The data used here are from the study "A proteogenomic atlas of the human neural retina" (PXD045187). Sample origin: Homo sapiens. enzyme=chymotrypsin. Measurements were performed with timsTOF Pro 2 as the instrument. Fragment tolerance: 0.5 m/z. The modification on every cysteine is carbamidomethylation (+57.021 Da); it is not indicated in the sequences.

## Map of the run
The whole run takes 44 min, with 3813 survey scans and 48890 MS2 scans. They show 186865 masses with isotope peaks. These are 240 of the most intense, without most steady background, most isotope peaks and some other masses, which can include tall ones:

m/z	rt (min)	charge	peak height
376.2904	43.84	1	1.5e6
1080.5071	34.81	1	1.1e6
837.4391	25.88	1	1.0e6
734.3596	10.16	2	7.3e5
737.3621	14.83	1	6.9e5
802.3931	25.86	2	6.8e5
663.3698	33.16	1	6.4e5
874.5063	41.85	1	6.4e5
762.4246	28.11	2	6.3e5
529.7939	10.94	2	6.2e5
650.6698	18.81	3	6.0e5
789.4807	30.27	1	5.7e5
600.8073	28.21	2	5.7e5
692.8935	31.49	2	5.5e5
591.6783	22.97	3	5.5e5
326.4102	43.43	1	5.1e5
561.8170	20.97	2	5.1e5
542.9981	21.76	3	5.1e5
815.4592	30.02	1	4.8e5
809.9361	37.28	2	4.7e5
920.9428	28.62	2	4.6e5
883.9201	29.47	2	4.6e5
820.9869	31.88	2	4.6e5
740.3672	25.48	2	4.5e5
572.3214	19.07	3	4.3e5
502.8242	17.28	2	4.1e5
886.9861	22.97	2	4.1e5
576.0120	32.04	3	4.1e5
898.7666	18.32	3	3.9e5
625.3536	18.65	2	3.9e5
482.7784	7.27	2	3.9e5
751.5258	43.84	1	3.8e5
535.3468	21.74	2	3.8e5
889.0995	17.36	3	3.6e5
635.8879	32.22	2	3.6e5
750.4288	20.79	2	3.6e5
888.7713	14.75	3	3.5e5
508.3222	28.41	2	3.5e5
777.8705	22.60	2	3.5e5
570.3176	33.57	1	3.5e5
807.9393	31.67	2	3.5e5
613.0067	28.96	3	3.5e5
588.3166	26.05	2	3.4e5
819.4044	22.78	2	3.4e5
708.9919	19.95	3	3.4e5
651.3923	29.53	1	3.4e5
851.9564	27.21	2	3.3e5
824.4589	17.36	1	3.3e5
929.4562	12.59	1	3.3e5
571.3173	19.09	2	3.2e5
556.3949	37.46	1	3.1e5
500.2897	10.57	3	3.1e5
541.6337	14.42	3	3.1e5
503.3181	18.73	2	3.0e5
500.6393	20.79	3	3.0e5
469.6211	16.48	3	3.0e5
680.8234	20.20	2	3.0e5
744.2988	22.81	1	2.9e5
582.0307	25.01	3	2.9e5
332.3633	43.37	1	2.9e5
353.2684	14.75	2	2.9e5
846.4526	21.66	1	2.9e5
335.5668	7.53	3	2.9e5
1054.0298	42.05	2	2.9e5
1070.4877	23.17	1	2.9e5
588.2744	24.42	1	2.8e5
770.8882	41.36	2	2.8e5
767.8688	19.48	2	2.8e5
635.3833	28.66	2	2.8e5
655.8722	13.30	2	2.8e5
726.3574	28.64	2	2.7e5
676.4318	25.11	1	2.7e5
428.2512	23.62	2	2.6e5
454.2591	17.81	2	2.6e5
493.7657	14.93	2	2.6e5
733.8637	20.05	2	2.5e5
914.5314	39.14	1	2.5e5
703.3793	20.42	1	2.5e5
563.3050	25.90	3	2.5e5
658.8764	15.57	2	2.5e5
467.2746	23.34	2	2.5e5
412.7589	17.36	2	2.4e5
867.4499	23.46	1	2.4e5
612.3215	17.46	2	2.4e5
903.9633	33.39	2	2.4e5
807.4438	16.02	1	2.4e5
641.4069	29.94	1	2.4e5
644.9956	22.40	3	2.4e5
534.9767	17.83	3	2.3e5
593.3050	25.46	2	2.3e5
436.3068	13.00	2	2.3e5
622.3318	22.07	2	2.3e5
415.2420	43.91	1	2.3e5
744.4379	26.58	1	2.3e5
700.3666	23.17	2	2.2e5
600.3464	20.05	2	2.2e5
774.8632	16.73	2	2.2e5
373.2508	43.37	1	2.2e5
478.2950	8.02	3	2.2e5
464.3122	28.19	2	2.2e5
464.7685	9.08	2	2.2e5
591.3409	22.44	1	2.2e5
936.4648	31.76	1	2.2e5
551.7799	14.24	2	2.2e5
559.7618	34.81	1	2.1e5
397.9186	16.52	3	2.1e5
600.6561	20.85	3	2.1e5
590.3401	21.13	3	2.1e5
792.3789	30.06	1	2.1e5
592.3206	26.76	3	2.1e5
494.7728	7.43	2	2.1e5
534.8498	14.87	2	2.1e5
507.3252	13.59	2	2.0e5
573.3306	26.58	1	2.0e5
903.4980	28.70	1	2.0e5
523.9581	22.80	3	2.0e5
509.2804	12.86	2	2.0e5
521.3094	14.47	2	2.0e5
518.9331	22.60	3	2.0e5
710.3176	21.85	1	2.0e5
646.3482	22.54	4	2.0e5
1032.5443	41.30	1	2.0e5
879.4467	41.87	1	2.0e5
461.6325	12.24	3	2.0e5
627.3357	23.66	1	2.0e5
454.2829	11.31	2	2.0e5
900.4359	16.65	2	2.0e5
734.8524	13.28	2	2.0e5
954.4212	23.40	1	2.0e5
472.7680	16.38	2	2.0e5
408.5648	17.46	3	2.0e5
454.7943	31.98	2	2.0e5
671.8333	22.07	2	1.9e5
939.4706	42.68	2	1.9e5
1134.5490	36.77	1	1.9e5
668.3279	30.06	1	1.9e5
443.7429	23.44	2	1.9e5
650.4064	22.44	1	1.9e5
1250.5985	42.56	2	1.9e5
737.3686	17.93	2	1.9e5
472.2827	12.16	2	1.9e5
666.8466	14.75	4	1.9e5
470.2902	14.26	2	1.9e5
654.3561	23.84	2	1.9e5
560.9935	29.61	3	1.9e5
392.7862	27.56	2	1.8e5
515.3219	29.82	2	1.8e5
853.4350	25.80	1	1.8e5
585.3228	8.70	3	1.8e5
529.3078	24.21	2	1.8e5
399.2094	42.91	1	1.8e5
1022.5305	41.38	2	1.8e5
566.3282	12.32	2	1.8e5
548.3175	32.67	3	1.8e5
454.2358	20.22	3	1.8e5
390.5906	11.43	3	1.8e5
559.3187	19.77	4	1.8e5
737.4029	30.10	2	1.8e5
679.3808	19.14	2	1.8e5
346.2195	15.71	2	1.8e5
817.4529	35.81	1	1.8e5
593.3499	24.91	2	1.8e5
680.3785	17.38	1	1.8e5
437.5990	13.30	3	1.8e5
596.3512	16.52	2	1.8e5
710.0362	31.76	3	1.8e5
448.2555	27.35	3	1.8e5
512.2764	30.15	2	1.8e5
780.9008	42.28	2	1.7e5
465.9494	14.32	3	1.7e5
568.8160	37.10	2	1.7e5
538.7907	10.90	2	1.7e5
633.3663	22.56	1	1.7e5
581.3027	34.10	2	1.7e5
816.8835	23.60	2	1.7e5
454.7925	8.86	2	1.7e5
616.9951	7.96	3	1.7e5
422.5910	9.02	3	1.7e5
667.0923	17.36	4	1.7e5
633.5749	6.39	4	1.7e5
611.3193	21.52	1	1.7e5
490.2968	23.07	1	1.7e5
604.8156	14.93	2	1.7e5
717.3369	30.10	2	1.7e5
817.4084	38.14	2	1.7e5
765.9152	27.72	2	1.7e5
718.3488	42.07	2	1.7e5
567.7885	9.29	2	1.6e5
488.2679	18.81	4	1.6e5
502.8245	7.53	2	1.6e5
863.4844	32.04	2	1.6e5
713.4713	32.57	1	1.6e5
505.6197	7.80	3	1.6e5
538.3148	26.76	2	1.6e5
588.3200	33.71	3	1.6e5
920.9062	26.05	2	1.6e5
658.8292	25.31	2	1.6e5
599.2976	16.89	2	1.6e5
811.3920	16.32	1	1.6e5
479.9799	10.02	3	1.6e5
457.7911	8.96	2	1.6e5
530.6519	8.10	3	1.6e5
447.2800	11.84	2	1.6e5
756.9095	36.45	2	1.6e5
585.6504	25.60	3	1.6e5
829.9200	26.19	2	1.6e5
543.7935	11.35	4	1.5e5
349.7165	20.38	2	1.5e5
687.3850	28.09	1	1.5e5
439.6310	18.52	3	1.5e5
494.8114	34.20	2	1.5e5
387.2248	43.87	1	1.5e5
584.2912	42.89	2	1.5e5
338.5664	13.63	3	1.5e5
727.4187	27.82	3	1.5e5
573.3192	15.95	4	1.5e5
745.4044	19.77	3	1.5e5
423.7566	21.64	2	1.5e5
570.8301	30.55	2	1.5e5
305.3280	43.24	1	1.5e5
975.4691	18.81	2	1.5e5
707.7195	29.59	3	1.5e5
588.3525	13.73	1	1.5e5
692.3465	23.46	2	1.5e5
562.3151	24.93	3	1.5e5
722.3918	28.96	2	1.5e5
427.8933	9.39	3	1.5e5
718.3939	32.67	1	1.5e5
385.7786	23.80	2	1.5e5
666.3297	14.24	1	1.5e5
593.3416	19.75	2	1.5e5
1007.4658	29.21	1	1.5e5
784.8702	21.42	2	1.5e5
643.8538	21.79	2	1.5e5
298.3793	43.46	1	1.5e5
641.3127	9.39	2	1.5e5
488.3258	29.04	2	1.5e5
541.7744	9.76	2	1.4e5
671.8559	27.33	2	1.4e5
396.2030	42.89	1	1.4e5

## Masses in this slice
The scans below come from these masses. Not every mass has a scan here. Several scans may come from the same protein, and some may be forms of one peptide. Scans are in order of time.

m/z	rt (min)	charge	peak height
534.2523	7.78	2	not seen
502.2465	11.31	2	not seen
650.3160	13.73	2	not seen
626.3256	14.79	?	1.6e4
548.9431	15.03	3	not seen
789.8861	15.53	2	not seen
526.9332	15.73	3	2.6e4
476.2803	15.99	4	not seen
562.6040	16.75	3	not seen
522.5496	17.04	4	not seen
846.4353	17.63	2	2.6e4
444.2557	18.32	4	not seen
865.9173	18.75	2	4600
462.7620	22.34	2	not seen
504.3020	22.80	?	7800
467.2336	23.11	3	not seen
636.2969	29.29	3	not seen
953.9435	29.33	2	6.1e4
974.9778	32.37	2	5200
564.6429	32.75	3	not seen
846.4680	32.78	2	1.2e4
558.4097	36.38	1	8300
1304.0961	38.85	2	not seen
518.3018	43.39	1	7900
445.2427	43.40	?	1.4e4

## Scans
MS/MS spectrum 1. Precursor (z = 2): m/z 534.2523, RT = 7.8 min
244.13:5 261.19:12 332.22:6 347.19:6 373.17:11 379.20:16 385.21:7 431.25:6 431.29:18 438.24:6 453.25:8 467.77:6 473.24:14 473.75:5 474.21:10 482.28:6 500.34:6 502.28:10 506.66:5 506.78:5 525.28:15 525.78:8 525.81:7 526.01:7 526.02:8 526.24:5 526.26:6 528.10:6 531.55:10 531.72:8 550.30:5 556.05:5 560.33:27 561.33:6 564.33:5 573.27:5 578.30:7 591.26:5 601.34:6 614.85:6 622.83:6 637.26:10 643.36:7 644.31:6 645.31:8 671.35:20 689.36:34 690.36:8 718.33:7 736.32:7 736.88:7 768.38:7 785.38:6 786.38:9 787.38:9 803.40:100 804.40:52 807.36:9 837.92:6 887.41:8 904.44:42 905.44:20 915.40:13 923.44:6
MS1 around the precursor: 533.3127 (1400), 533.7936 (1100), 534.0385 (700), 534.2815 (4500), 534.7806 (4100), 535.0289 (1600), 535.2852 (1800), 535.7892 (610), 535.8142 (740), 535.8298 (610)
Identified fragments: y(7) at 803.40, y(7) isotope at 804.40, y(8) at 904.44, y(6) at 689.36, y(5) at 560.33, y(8) isotope at 905.44, y(6)-H2O at 671.35, y(4) at 431.29, b(3) at 379.20, precursor-H2O 2+ at 525.28, y(2) at 261.19, b(5) at 637.26, b(7) at 807.36, y(7)-NH3 at 786.38, y(6) isotope at 690.36, y(8)-NH3 at 887.41, b(6)-H2O at 718.33, b(6) at 736.32, y(3) at 332.22, y(5) isotope at 561.33, y(7)-H2O at 785.38, y(2)-NH3 at 244.13
Sequences that fit:
- YTNEEVAKN - firm, 99%
Source protein: Matrin-3 (MATR3, P43243)

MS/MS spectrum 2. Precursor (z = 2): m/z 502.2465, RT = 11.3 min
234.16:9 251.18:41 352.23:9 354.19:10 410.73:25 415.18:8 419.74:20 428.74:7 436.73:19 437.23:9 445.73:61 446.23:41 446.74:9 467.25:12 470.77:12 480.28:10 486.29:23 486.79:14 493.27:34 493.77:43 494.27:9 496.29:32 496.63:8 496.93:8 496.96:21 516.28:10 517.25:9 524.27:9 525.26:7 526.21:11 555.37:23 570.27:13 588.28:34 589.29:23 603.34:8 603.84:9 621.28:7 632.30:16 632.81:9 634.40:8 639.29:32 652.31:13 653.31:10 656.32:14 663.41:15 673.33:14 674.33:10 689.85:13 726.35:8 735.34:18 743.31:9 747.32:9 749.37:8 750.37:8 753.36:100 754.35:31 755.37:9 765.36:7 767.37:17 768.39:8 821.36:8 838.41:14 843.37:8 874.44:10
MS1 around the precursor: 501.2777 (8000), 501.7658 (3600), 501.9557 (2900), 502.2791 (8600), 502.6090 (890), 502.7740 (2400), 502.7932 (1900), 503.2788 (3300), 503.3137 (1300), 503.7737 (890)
Identified fragments: no assignments
Sequences that fit: unidentified

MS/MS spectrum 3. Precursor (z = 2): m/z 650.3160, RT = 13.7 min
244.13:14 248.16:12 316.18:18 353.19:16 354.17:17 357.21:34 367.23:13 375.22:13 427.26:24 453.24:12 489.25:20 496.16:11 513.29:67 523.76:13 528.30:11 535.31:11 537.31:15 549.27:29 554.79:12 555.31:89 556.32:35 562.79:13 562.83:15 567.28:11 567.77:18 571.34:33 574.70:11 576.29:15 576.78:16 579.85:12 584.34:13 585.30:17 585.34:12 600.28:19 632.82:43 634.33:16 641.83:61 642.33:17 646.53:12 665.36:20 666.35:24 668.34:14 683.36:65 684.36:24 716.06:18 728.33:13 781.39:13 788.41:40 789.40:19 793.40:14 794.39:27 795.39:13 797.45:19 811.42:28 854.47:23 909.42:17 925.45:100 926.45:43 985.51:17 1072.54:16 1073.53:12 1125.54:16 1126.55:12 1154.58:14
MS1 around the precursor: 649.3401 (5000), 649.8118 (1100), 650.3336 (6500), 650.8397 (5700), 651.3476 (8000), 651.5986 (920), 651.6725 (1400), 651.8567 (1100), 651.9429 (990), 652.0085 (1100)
Identified fragments: y(9) at 925.45, y(6) at 555.31, y(7) at 683.36, y(9) isotope at 926.45, y(6) isotope at 556.32, b(4)-H2O at 357.21, y(8) at 811.42, y(8)-NH3 at 794.39, y(7)-NH3 at 666.35, y(7) isotope at 684.36, y(4) at 427.26, b(5) at 489.25, y(7)-H2O at 665.36, b(6)-NH3 at 600.28, y(11) at 1125.54, y(6)-H2O at 537.31, b(3)-H2O at 244.13, y(8)-H2O at 793.40, b(7)-NH3 at 728.33, b(4) at 375.22, y(8)-NH3 isotope at 795.39, y(11) isotope at 1126.55
Sequences that fit:
- SSSLNQQGAHSAL - firm, 99%
Source protein: Matrin-3 (MATR3, P43243)

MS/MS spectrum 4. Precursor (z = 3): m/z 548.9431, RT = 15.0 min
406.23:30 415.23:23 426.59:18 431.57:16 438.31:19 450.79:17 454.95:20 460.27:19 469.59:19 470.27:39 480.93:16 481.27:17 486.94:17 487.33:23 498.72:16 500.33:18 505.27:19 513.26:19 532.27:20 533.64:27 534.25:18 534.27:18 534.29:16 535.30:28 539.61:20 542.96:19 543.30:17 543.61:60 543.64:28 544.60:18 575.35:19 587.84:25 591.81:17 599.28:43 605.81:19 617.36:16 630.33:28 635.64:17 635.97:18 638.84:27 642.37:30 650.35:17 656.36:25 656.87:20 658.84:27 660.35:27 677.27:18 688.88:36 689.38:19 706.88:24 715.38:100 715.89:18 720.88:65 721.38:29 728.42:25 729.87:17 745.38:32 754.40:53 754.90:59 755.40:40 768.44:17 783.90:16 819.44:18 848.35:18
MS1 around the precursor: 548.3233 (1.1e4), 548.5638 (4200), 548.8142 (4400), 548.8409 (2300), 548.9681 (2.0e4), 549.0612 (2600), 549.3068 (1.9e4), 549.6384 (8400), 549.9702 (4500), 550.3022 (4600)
Identified fragments: b(13) 2+ at 720.88, y(13) 2+ at 754.40, b(6) at 599.28, y(12) 2+ at 688.88, y(10) 2+ at 587.84, b(12) 2+ at 656.36, y(4) at 575.35
Sequences that fit:
- HMTTAGKTNQKLEW - firm, 99%
Source protein: Recoverin (RCVRN, P35243)

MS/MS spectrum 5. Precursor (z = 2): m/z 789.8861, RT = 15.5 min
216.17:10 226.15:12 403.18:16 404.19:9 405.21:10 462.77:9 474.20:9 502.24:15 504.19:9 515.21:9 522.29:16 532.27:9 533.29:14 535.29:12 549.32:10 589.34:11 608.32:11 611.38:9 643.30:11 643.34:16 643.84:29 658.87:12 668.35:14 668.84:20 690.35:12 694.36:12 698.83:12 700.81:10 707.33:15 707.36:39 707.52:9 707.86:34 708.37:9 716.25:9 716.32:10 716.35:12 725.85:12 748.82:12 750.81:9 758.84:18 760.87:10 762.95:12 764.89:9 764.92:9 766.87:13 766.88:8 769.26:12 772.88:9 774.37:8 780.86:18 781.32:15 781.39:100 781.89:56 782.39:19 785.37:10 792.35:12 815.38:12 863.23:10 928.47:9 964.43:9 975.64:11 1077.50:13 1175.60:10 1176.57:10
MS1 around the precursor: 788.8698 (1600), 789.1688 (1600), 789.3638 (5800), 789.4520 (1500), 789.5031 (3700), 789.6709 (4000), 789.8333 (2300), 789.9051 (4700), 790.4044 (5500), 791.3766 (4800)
Identified fragments: b(12) 2+ at 707.36, precursor-H2O 2+ at 780.86, y(4)-NH3 at 533.29, y(11) 2+ at 668.35, y(12) 2+ at 725.85, b(2)-H2O at 226.15, b(7) at 815.38, y(10) at 1175.60, a(2) at 216.17, y(3)-NH3 at 405.21, y(4)-H2O at 532.27, b(8) at 928.47
Sequences that fit:
- KDCPTGRITQQQF - firm, 99%
Source protein: Recoverin (RCVRN, P35243)

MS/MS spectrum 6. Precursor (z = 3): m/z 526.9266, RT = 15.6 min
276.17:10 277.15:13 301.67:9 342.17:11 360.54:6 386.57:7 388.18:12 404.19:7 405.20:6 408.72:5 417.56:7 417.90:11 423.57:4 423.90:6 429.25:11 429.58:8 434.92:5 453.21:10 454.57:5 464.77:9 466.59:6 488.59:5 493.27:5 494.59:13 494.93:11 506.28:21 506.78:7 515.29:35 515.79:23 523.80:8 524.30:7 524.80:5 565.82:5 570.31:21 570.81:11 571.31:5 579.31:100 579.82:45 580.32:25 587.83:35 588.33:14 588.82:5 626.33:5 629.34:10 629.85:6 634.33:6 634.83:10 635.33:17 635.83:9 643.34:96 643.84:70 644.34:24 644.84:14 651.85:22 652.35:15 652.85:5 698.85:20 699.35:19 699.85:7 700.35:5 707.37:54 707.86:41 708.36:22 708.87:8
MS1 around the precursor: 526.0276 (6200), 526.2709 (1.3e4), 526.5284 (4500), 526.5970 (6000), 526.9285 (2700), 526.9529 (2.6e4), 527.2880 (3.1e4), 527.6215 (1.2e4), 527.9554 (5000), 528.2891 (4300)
Identified fragments: b(10) 2+ at 579.31, b(11) 2+ at 643.34, b(12) 2+ at 707.37, b(9) 2+ at 515.29, y(10) 2+ at 588.33, y(2)-NH3 at 277.15, y(2)-H2O at 276.17, b(8) 2+ at 464.77, b(5) 2+ at 301.67
Sequences that fit:
- KDCPTGRITQQQF - firm, 99%
Source protein: Recoverin (RCVRN, P35243)

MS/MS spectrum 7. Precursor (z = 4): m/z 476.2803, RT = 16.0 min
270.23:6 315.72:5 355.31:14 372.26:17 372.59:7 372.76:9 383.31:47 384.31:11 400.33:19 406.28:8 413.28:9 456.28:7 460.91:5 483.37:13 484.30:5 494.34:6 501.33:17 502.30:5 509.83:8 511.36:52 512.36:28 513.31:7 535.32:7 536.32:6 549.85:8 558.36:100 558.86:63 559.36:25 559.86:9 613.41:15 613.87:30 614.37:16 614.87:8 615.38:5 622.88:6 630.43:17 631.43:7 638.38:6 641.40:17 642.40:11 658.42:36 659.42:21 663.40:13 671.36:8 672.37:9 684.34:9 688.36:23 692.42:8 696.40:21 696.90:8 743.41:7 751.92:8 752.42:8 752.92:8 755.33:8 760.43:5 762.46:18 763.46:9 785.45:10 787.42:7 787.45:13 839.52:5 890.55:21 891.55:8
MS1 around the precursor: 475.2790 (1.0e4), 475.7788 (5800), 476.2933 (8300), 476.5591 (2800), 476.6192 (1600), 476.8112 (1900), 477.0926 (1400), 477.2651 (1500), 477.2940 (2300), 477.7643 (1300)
Identified fragments: y(9) 2+ at 558.36, b(4) at 511.36, b(3) at 383.31, b(5) at 658.42, y(10)-H2O 2+ at 613.87, y(7) at 890.55, y(11) 2+ at 696.40, y(6) at 762.46, b(5)-NH3 at 641.40, a(5) at 630.43, a(3) at 355.31, b(6) at 787.45, a(4) at 483.37, y(5) at 663.40, b(3) isotope at 384.31, y(6) isotope at 763.46, b(11) 2+ at 684.34, y(8) 2+ at 509.83, y(3) at 406.28, y(7) isotope at 891.55, y(4) at 535.32, y(10) 2+ at 622.88, b(2) at 270.23, b(4)-NH3 at 494.34, y(12) 2+ at 760.43
Sequences that fit:
- RLIQFEPQKVKEKMK - firm, 99%
Source protein: Recoverin (RCVRN, P35243)

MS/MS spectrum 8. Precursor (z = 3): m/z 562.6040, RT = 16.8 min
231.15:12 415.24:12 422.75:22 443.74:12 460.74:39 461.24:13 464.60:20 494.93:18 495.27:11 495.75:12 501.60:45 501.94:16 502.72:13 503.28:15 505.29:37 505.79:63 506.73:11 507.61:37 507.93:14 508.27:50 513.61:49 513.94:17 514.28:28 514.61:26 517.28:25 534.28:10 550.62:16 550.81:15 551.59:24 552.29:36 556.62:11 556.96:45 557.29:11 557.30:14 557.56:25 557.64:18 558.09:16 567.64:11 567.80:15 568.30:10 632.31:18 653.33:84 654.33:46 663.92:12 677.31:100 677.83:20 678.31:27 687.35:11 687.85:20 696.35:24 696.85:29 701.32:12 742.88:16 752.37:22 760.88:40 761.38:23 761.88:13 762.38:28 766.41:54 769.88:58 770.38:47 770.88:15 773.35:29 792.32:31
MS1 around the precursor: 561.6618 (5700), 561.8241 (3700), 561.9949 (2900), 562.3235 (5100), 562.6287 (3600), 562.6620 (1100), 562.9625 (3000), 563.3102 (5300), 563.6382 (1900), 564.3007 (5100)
Identified fragments: b(6) or y(11) 2+ at 677.31, y(5) at 653.33, y(13) 2+ at 769.88, y(6) at 766.41, y(13) 3+ at 513.61, y(5) isotope at 654.33, precursor-H2O 3+ at 556.96, b(13) 2+ at 760.88, b(8) 2+ at 460.74, y(8) 2+ at 505.29, y(4) at 552.29, b(7) at 792.32, b(9) 2+ at 517.28, b(12) 2+ at 696.35, b(11) 2+ at 632.31, b(10) 2+ at 567.80, y(4)-H2O or a(5) at 534.28
Sequences that fit:
- FGKNDDDKLTEKEF - firm, 99%
Source protein: Recoverin (RCVRN, P35243)

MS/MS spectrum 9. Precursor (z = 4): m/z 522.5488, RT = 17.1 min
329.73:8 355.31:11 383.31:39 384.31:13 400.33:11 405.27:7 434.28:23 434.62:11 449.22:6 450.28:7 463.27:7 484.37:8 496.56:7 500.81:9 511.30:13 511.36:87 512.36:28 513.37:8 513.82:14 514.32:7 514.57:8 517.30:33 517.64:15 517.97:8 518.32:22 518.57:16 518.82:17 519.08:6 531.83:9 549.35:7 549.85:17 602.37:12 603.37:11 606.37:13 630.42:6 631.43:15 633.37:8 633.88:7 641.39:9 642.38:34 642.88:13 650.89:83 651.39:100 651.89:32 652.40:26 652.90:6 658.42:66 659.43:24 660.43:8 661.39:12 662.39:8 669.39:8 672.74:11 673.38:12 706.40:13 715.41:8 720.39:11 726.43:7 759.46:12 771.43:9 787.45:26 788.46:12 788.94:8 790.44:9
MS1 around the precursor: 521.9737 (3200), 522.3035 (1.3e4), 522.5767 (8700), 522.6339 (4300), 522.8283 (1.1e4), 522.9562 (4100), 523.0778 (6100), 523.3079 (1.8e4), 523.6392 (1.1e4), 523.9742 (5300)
Compared with scan 7, the neutral mass is about 185.07 Da heavier. Shared peaks include that scan's b(3), b(4), b(5) and b(6). Moved by the same mass, divided by the ion's charge: that scan's y(4) to 720.39 (y(6) here), y(8) 2+ to 602.37 (y(10) 2+ here), y(9) 2+ to 650.89 (y(11) 2+ here), y(10) 2+ to 715.41 (y(12) 2+ here), y(11) 2+ to 788.94 (y(13) 2+ here).
Identified fragments: b(4) at 511.36, y(11) 2+ at 650.89, b(5) at 658.42, b(3) at 383.31, b(4) isotope at 512.36, b(6) at 787.45, b(5) isotope at 659.43, b(3) isotope at 384.31, y(10) 2+ at 602.37, b(6) isotope at 788.46, a(6) at 759.46, a(3) at 355.31, y(6) at 720.39, b(5)-NH3 at 641.39, y(13) 2+ at 788.94, b(5) 2+ at 329.73, y(12) 2+ at 715.41, y(4) at 463.27, a(5) at 630.42
Sequences that fit:
- RLIQFEPQKVKEKMKNA - firm, 99%
Source protein: Recoverin (RCVRN, P35243)

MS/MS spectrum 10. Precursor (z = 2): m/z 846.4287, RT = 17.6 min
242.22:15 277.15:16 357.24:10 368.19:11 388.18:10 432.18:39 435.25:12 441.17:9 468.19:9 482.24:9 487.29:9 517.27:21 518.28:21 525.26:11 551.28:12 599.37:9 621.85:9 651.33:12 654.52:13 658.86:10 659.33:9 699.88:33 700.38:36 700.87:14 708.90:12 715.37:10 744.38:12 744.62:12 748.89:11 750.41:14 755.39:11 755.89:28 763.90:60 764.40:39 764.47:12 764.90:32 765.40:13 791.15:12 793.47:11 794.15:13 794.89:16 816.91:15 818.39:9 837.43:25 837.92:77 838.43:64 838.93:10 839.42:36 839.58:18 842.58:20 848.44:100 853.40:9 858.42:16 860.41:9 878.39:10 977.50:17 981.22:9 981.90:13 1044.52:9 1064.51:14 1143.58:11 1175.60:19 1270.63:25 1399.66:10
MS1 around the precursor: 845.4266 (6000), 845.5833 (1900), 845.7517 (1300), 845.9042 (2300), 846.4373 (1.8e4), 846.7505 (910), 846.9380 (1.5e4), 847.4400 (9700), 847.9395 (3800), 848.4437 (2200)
Identified fragments: b(13) 2+ at 763.90, y(6) at 764.40, b(12) 2+ at 699.88, precursor-H2O 2+ at 837.43, b(11) at 1270.63, b(4) at 517.27, y(10) at 1175.60, y(8) at 977.50, y(2)-NH3 at 277.15, b(2) at 242.22, a(7) at 744.38, y(5) at 651.33, b(6) at 715.37, b(3) at 357.24
Sequences that fit:
- LKDCPTGRITQQQF - firm, 99%
Source protein: Recoverin (RCVRN, P35243)

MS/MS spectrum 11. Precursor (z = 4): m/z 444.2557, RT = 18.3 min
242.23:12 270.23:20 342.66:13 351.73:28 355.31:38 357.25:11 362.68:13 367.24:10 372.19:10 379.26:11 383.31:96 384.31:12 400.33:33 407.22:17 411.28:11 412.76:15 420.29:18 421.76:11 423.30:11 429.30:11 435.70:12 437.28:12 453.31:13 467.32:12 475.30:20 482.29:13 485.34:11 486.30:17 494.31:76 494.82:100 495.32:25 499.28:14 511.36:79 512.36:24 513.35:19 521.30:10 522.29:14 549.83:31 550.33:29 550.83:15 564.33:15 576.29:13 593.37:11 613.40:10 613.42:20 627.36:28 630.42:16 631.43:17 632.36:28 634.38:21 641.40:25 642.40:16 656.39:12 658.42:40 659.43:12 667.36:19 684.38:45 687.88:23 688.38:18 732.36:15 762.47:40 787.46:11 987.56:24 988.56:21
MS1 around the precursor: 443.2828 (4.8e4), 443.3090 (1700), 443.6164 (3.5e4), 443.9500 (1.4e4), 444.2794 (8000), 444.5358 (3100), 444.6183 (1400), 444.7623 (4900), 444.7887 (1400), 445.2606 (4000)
Against scan 7, the neutral mass is about 128.10 Da lighter. Recurring here: scan 7's b(2), b(3), b(4), b(5), b(6) and b(11) 2+. Moved by the same mass, divided by the ion's charge: scan 7's y(4) to 407.22 (y(3) here), y(6) to 634.38 (y(5) here), y(7) to 762.47 (y(6) here), y(9) 2+ to 494.31 (y(8) 2+ here), y(11) 2+ to 632.36 (y(10) 2+ here).
Identified fragments: b(3) at 383.31, b(4) at 511.36, y(8) 2+ at 494.31, b(11) 2+ at 684.38, b(5) at 658.42, y(6) at 762.47, a(3) at 355.31, y(9)-H2O 2+ at 549.83, y(10) 2+ at 632.36, b(5)-NH3 at 641.40, b(4) isotope at 512.36, y(8) at 987.56, y(5) at 634.38, b(2) at 270.23, y(3) at 407.22, a(5) at 630.42, b(5) isotope at 659.43, a(2) at 242.23, b(3) isotope at 384.31, b(6) at 787.46
Sequences that fit:
- RLIQFEPQKVKEKM - firm, 99%
Source protein: Recoverin (RCVRN, P35243)

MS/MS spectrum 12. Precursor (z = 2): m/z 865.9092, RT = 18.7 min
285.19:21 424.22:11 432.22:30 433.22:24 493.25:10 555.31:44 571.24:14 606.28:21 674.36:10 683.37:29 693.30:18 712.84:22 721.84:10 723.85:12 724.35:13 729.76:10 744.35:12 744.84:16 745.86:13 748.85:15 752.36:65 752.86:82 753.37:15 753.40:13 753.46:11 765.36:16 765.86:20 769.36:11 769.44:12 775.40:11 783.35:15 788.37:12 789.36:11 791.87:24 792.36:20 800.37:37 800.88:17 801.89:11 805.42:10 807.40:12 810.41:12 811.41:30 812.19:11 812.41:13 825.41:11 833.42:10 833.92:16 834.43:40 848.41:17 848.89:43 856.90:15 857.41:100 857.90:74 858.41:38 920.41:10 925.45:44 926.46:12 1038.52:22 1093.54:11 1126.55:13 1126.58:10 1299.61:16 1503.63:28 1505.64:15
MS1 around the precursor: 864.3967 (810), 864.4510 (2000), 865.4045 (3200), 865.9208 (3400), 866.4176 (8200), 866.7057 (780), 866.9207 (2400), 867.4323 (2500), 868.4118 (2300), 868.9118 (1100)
Compared with scan 3, this peptide measures about 431.19 Da heavier. The peaks in common include that scan's y(6), y(7), y(8) and y(9). Shifted by that mass: that scan's b(5) to 920.41 (b(9) here).
Identified fragments: y(15) 2+ at 752.36, y(6) at 555.31, y(9) at 925.45, b(16) 2+ at 800.37, b(4) at 432.22, y(8) at 811.41, y(7) at 683.37, y(15) at 1503.63, y(10) at 1038.52, b(3) at 285.19, b(6) at 606.28, b(7) at 693.30, y(13) at 1299.61, precursor-H2O 2+ at 856.90, y(14) 2+ at 723.85, b(8)-H2O at 788.37, y(9) isotope at 926.46, b(9) at 920.41
Sequences that fit:
- NLGM[Oxidation]SSSLNQQGAHSAL - firm, 99%
Source protein: Matrin-3 (MATR3, P43243)

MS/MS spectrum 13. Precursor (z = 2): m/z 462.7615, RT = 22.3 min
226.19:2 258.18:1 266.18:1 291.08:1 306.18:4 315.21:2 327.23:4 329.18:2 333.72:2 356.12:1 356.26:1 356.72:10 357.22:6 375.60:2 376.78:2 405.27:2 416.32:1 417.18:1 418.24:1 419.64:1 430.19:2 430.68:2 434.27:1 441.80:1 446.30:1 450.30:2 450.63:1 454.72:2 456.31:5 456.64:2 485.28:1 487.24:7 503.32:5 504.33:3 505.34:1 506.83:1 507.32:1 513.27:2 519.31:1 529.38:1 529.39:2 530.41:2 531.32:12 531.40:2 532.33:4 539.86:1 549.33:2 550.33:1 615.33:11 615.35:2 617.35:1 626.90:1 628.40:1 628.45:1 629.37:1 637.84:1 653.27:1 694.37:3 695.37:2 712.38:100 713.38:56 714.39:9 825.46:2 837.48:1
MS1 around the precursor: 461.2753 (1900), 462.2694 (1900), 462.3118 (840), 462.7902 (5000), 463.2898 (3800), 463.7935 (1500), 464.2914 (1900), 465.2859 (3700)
Identified fragments: y(6) at 712.38, y(6) isotope at 713.38, y(5) at 615.33, y(6) 2+ at 356.72, y(4) at 487.24, y(6)-H2O at 694.37, y(2) at 329.18
Sequences that fit:
- VIPKTGFY - firm, 99%
Source protein: Matrin-3 (MATR3, P43243)

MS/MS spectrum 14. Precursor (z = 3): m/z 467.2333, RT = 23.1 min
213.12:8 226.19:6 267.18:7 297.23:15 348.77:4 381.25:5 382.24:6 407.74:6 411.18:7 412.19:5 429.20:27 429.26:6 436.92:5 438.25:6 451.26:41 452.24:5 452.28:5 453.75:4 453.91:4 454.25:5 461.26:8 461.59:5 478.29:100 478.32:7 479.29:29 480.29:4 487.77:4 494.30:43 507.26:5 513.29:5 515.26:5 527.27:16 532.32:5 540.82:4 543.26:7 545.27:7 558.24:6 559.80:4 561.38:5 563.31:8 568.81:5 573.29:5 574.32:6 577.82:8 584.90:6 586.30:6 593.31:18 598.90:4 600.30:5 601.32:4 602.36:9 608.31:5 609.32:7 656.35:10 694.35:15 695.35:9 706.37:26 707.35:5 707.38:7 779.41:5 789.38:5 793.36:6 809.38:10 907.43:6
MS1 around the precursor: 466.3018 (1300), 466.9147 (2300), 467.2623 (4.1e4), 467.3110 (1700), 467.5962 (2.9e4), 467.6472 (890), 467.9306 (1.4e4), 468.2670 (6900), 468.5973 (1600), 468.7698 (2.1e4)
Identified fragments: y(4) at 478.29, b(4) at 494.30, b(6) at 706.37, y(5) at 593.31, y(9) 2+ at 527.27, y(6) at 694.35, y(5) 2+ at 297.23, y(7) at 809.38, y(6) isotope at 695.35, y(3) at 381.25, b(7)-H2O at 789.38, b(5)-H2O at 573.29, b(6) isotope at 707.35
Sequences that fit:
- AKFFPDTDPKAY - firm, 99%
Source protein: Recoverin (RCVRN, P35243)

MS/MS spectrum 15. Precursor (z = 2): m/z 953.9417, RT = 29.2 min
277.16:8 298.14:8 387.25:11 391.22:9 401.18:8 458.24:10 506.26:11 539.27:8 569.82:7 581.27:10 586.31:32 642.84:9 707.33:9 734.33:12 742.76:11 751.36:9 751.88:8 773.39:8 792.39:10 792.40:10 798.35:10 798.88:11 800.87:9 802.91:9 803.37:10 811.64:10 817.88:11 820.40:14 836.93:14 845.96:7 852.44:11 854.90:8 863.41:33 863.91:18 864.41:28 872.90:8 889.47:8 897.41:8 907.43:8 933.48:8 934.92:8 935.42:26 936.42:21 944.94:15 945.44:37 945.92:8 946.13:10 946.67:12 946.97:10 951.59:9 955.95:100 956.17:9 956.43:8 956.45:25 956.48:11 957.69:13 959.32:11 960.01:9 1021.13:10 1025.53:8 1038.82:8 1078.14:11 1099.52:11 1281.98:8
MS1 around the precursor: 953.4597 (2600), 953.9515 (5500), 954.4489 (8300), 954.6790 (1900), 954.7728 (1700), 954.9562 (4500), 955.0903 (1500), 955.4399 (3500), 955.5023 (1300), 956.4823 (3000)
Identified fragments: b(15) 2+ at 863.41, y(4) at 586.31, b(8) at 935.42, precursor-H2O 2+ at 944.94, b(7) at 820.40, b(4) at 506.26, a(7) at 792.40, b(7)-NH3 at 803.37, b(6) at 707.33, b(3) at 391.22, y(7)-H2O at 897.41
Sequences that fit:
- RSFDSNLDGTLDFKEY - firm, 99%
Source protein: Recoverin (RCVRN, P35243)

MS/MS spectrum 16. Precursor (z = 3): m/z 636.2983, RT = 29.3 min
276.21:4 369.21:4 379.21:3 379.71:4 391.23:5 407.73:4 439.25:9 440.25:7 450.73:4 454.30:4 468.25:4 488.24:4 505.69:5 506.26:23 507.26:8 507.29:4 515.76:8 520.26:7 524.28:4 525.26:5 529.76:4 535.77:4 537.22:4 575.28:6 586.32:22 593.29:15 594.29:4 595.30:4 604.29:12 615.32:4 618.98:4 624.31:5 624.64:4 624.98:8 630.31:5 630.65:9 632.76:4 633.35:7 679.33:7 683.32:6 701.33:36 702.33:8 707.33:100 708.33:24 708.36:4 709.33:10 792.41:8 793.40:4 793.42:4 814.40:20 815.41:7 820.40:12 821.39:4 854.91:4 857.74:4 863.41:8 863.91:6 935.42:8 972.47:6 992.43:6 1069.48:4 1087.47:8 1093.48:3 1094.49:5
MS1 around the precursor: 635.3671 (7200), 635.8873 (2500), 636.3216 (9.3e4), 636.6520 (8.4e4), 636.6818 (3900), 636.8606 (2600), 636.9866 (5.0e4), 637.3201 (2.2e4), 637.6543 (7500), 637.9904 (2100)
The same neutral mass as scan 15, in a different charge state and at about the same time. Recurring here: that scan's b(3), b(4), b(6), b(7), b(8), b(15) 2+ and y(4).
Identified fragments: b(6) at 707.33, y(5) at 701.33, b(6) isotope at 708.33, b(4) at 506.26, y(4) at 586.32, y(6) at 814.40, b(5) at 593.29, b(7) at 820.40, b(11) 2+ at 604.29, y(3) at 439.25, precursor-H2O 3+ at 630.65, b(4) isotope at 507.26, y(9) at 1087.47, b(8) at 935.42, y(5) isotope at 702.33, b(15) 2+ at 863.41, y(6) isotope at 815.41, b(9) at 992.43, y(8) at 972.47, b(5)-H2O at 575.28, y(5)-H2O at 683.32, b(3) at 391.23, b(5) isotope at 594.29, b(8) 2+ at 468.25, b(7) isotope at 821.39, b(10) at 1093.48
Sequences that fit:
- RSFDSNLDGTLDFKEY - firm, 99%
Source protein: Recoverin (RCVRN, P35243)

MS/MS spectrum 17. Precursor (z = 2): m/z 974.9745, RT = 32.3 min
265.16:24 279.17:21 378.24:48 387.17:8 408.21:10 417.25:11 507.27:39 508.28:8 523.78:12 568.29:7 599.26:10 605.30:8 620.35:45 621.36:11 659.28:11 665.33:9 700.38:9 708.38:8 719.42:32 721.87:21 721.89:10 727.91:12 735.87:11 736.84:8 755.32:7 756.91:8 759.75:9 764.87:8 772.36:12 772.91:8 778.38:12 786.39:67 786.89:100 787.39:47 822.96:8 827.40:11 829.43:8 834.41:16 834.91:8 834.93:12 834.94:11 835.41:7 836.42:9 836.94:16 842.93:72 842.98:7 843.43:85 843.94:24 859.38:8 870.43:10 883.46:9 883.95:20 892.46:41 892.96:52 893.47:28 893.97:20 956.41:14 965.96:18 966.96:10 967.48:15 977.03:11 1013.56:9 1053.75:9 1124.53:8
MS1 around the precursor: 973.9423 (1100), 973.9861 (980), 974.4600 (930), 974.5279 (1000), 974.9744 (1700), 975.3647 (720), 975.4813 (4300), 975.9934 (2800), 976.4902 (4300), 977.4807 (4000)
Identified fragments: b(16) 2+ at 842.93, b(15) 2+ at 786.39, y(3) at 378.24, y(5) at 620.35, b(17) 2+ at 892.46, y(4) at 507.27, y(6) at 719.42, y(2) at 265.16, precursor-H2O 2+ at 965.96, b(8) at 772.36, b(7) at 659.28, y(5) isotope at 621.36, b(4) at 387.17, b(9) at 859.38, y(4) isotope at 508.28, y(14)-H2O 2+ at 772.91, b(8)-NH3 at 755.32
Sequences that fit:
- DVDGNGTISKNEVLEIVM[Oxidation] - firm, 99%
Source protein: Recoverin (RCVRN, P35243)

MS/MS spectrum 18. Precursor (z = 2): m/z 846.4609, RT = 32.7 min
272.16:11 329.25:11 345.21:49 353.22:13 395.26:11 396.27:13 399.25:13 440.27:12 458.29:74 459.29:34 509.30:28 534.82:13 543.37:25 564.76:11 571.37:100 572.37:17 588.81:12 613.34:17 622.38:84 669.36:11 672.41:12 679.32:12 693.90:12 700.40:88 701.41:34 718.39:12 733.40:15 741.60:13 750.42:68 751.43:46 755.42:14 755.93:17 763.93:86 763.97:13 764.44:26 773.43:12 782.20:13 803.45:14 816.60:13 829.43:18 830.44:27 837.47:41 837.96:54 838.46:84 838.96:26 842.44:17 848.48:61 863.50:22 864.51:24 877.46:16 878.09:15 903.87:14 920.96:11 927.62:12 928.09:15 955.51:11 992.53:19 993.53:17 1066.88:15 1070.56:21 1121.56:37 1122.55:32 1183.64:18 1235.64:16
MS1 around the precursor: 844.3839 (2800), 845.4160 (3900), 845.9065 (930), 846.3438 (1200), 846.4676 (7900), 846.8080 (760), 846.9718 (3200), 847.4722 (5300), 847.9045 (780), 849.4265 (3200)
Identified fragments: b(5) at 571.37, b(6) at 700.40, b(13) 2+ at 763.93, y(5) at 622.38, b(4) at 458.29, y(6) at 750.42, b(3) at 345.21, precursor-H2O 2+ at 837.47, y(9) at 1121.56, b(6) isotope at 701.41, y(9) isotope at 1122.55, y(4) at 509.30, a(5) at 543.37, y(7) at 863.50, b(9) at 1070.56, y(8) at 992.53, b(7) at 829.43, b(10) at 1183.64, b(5) isotope at 572.37, y(6)-NH3 at 733.40, b(4)-H2O at 440.27, a(6) at 672.41, y(3) at 395.26
Sequences that fit:
- SKEILEELQLNTKF - firm, 99%
Source protein: Recoverin (RCVRN, P35243)

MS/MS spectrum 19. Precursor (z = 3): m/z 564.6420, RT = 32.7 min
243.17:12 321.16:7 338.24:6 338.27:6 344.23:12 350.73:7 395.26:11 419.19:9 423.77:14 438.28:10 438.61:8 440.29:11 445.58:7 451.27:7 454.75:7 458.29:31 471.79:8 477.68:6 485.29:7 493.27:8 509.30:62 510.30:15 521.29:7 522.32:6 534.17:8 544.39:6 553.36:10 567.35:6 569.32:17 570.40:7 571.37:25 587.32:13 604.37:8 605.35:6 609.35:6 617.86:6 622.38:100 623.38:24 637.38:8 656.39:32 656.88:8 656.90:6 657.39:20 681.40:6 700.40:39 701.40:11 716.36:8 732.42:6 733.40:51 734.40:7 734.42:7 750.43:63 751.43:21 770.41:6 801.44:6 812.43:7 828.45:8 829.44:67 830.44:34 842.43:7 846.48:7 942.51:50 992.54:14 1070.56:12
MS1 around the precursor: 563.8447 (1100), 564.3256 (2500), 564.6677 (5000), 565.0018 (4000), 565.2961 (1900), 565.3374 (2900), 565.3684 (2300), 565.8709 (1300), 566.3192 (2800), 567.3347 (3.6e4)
Same neutral mass as scan 18, at another charge and at about the same time. Shared peaks include that scan's b(6), b(7), b(9), y(3), y(4), y(5), y(6) and y(8).
Identified fragments: y(5) at 622.38, b(7) at 829.44, y(6) at 750.43, y(4) at 509.30, y(6)-NH3 at 733.40, b(8) at 942.51, b(6) at 700.40, b(7) isotope at 830.44, b(4) at 458.29, b(5) at 571.37, y(5) isotope at 623.38, y(6) isotope at 751.43, y(4) isotope at 510.30, y(8) at 992.54, b(9) at 1070.56, b(4)-H2O at 440.29, y(3) at 395.26, b(6) isotope at 701.40, b(5)-H2O at 553.36, y(5)-H2O at 604.37, b(8) 2+ at 471.79, b(6) 2+ at 350.73, b(7)-NH3 at 812.43, y(7)-NH3 at 846.48, y(6)-NH3 isotope at 734.40, y(10) 2+ at 617.86, y(6)-H2O at 732.42
Sequences that fit:
- SKEILEELQLNTKF - firm, 99%
Source protein: Recoverin (RCVRN, P35243)

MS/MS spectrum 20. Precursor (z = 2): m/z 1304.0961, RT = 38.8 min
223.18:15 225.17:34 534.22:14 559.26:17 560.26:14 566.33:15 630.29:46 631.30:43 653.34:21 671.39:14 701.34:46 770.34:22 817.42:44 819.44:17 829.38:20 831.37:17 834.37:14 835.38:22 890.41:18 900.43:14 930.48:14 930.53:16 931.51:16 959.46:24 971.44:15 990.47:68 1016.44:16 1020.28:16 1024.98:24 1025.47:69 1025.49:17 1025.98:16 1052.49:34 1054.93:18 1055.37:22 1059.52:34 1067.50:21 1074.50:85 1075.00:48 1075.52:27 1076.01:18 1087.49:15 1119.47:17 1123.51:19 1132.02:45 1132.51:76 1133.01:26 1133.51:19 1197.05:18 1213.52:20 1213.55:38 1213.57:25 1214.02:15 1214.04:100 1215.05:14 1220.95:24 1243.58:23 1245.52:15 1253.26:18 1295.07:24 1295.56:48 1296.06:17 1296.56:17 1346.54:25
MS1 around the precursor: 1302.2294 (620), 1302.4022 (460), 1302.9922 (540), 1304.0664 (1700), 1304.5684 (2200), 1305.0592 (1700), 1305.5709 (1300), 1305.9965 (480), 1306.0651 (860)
Identified fragments: b(22) 2+ at 1214.04, b(20) 2+ at 1074.50, b(21) 2+ at 1132.51, b(19) 2+ at 1025.47, precursor-H2O 2+ at 1295.56, y(5) at 630.29, y(6) at 701.34, b(7) at 817.42, b(2)-H2O at 225.17, b(9) at 1059.52, y(12) at 1346.54, b(11)-H2O at 1243.58, b(6)-NH3 at 653.34, y(7) at 829.38, y(4) at 559.26, b(8) at 930.53, y(11) at 1245.52, y(8) at 900.43
Sequences that fit:
- NKINEAFIEMATTEDAQAAVDYY - firm, 99%
Source protein: Matrin-3 (MATR3, P43243)

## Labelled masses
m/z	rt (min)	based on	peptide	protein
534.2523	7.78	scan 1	YTNEEVAKN	MATR3
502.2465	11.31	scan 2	no label	-
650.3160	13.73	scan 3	SSSLNQQGAHSAL	MATR3
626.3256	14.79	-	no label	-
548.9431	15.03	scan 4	HMTTAGKTNQKLEW	RCVRN
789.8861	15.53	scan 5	KDCPTGRITQQQF	RCVRN
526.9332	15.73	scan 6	KDCPTGRITQQQF	RCVRN
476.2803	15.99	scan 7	RLIQFEPQKVKEKMK	RCVRN
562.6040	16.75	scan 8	FGKNDDDKLTEKEF	RCVRN
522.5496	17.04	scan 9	RLIQFEPQKVKEKMKNA	RCVRN
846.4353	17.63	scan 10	LKDCPTGRITQQQF	RCVRN
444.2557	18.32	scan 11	RLIQFEPQKVKEKM	RCVRN
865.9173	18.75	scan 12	NLGM[Oxidation]SSSLNQQGAHSAL	MATR3
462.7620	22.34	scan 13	VIPKTGFY	MATR3
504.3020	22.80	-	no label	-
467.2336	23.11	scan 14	AKFFPDTDPKAY	RCVRN
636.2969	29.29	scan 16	RSFDSNLDGTLDFKEY	RCVRN
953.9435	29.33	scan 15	RSFDSNLDGTLDFKEY	RCVRN
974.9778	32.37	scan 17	DVDGNGTISKNEVLEIVM[Oxidation]	RCVRN
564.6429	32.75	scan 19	SKEILEELQLNTKF	RCVRN
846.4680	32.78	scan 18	SKEILEELQLNTKF	RCVRN
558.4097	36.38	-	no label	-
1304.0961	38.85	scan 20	NKINEAFIEMATTEDAQAAVDYY	MATR3
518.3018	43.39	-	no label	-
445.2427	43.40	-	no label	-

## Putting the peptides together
- Scans 1, 3, 12, 13 and 20: 5 peptides of Matrin-3 (MATR3, P43243). These scans cover residues 57-73, 432-454, 795-802 and 810-818 of its 847 residues.
- Scans 4, 5, 6, 7, 8, 9, 10, 11, 14, 15, 16, 17, 18 and 19: 11 peptides of Recoverin (RCVRN, P35243). These scans cover residues 10-23, 36-49, 54-65, 71-86, 91-104, 110-127, 159-172 and 184-200 of its 200 residues.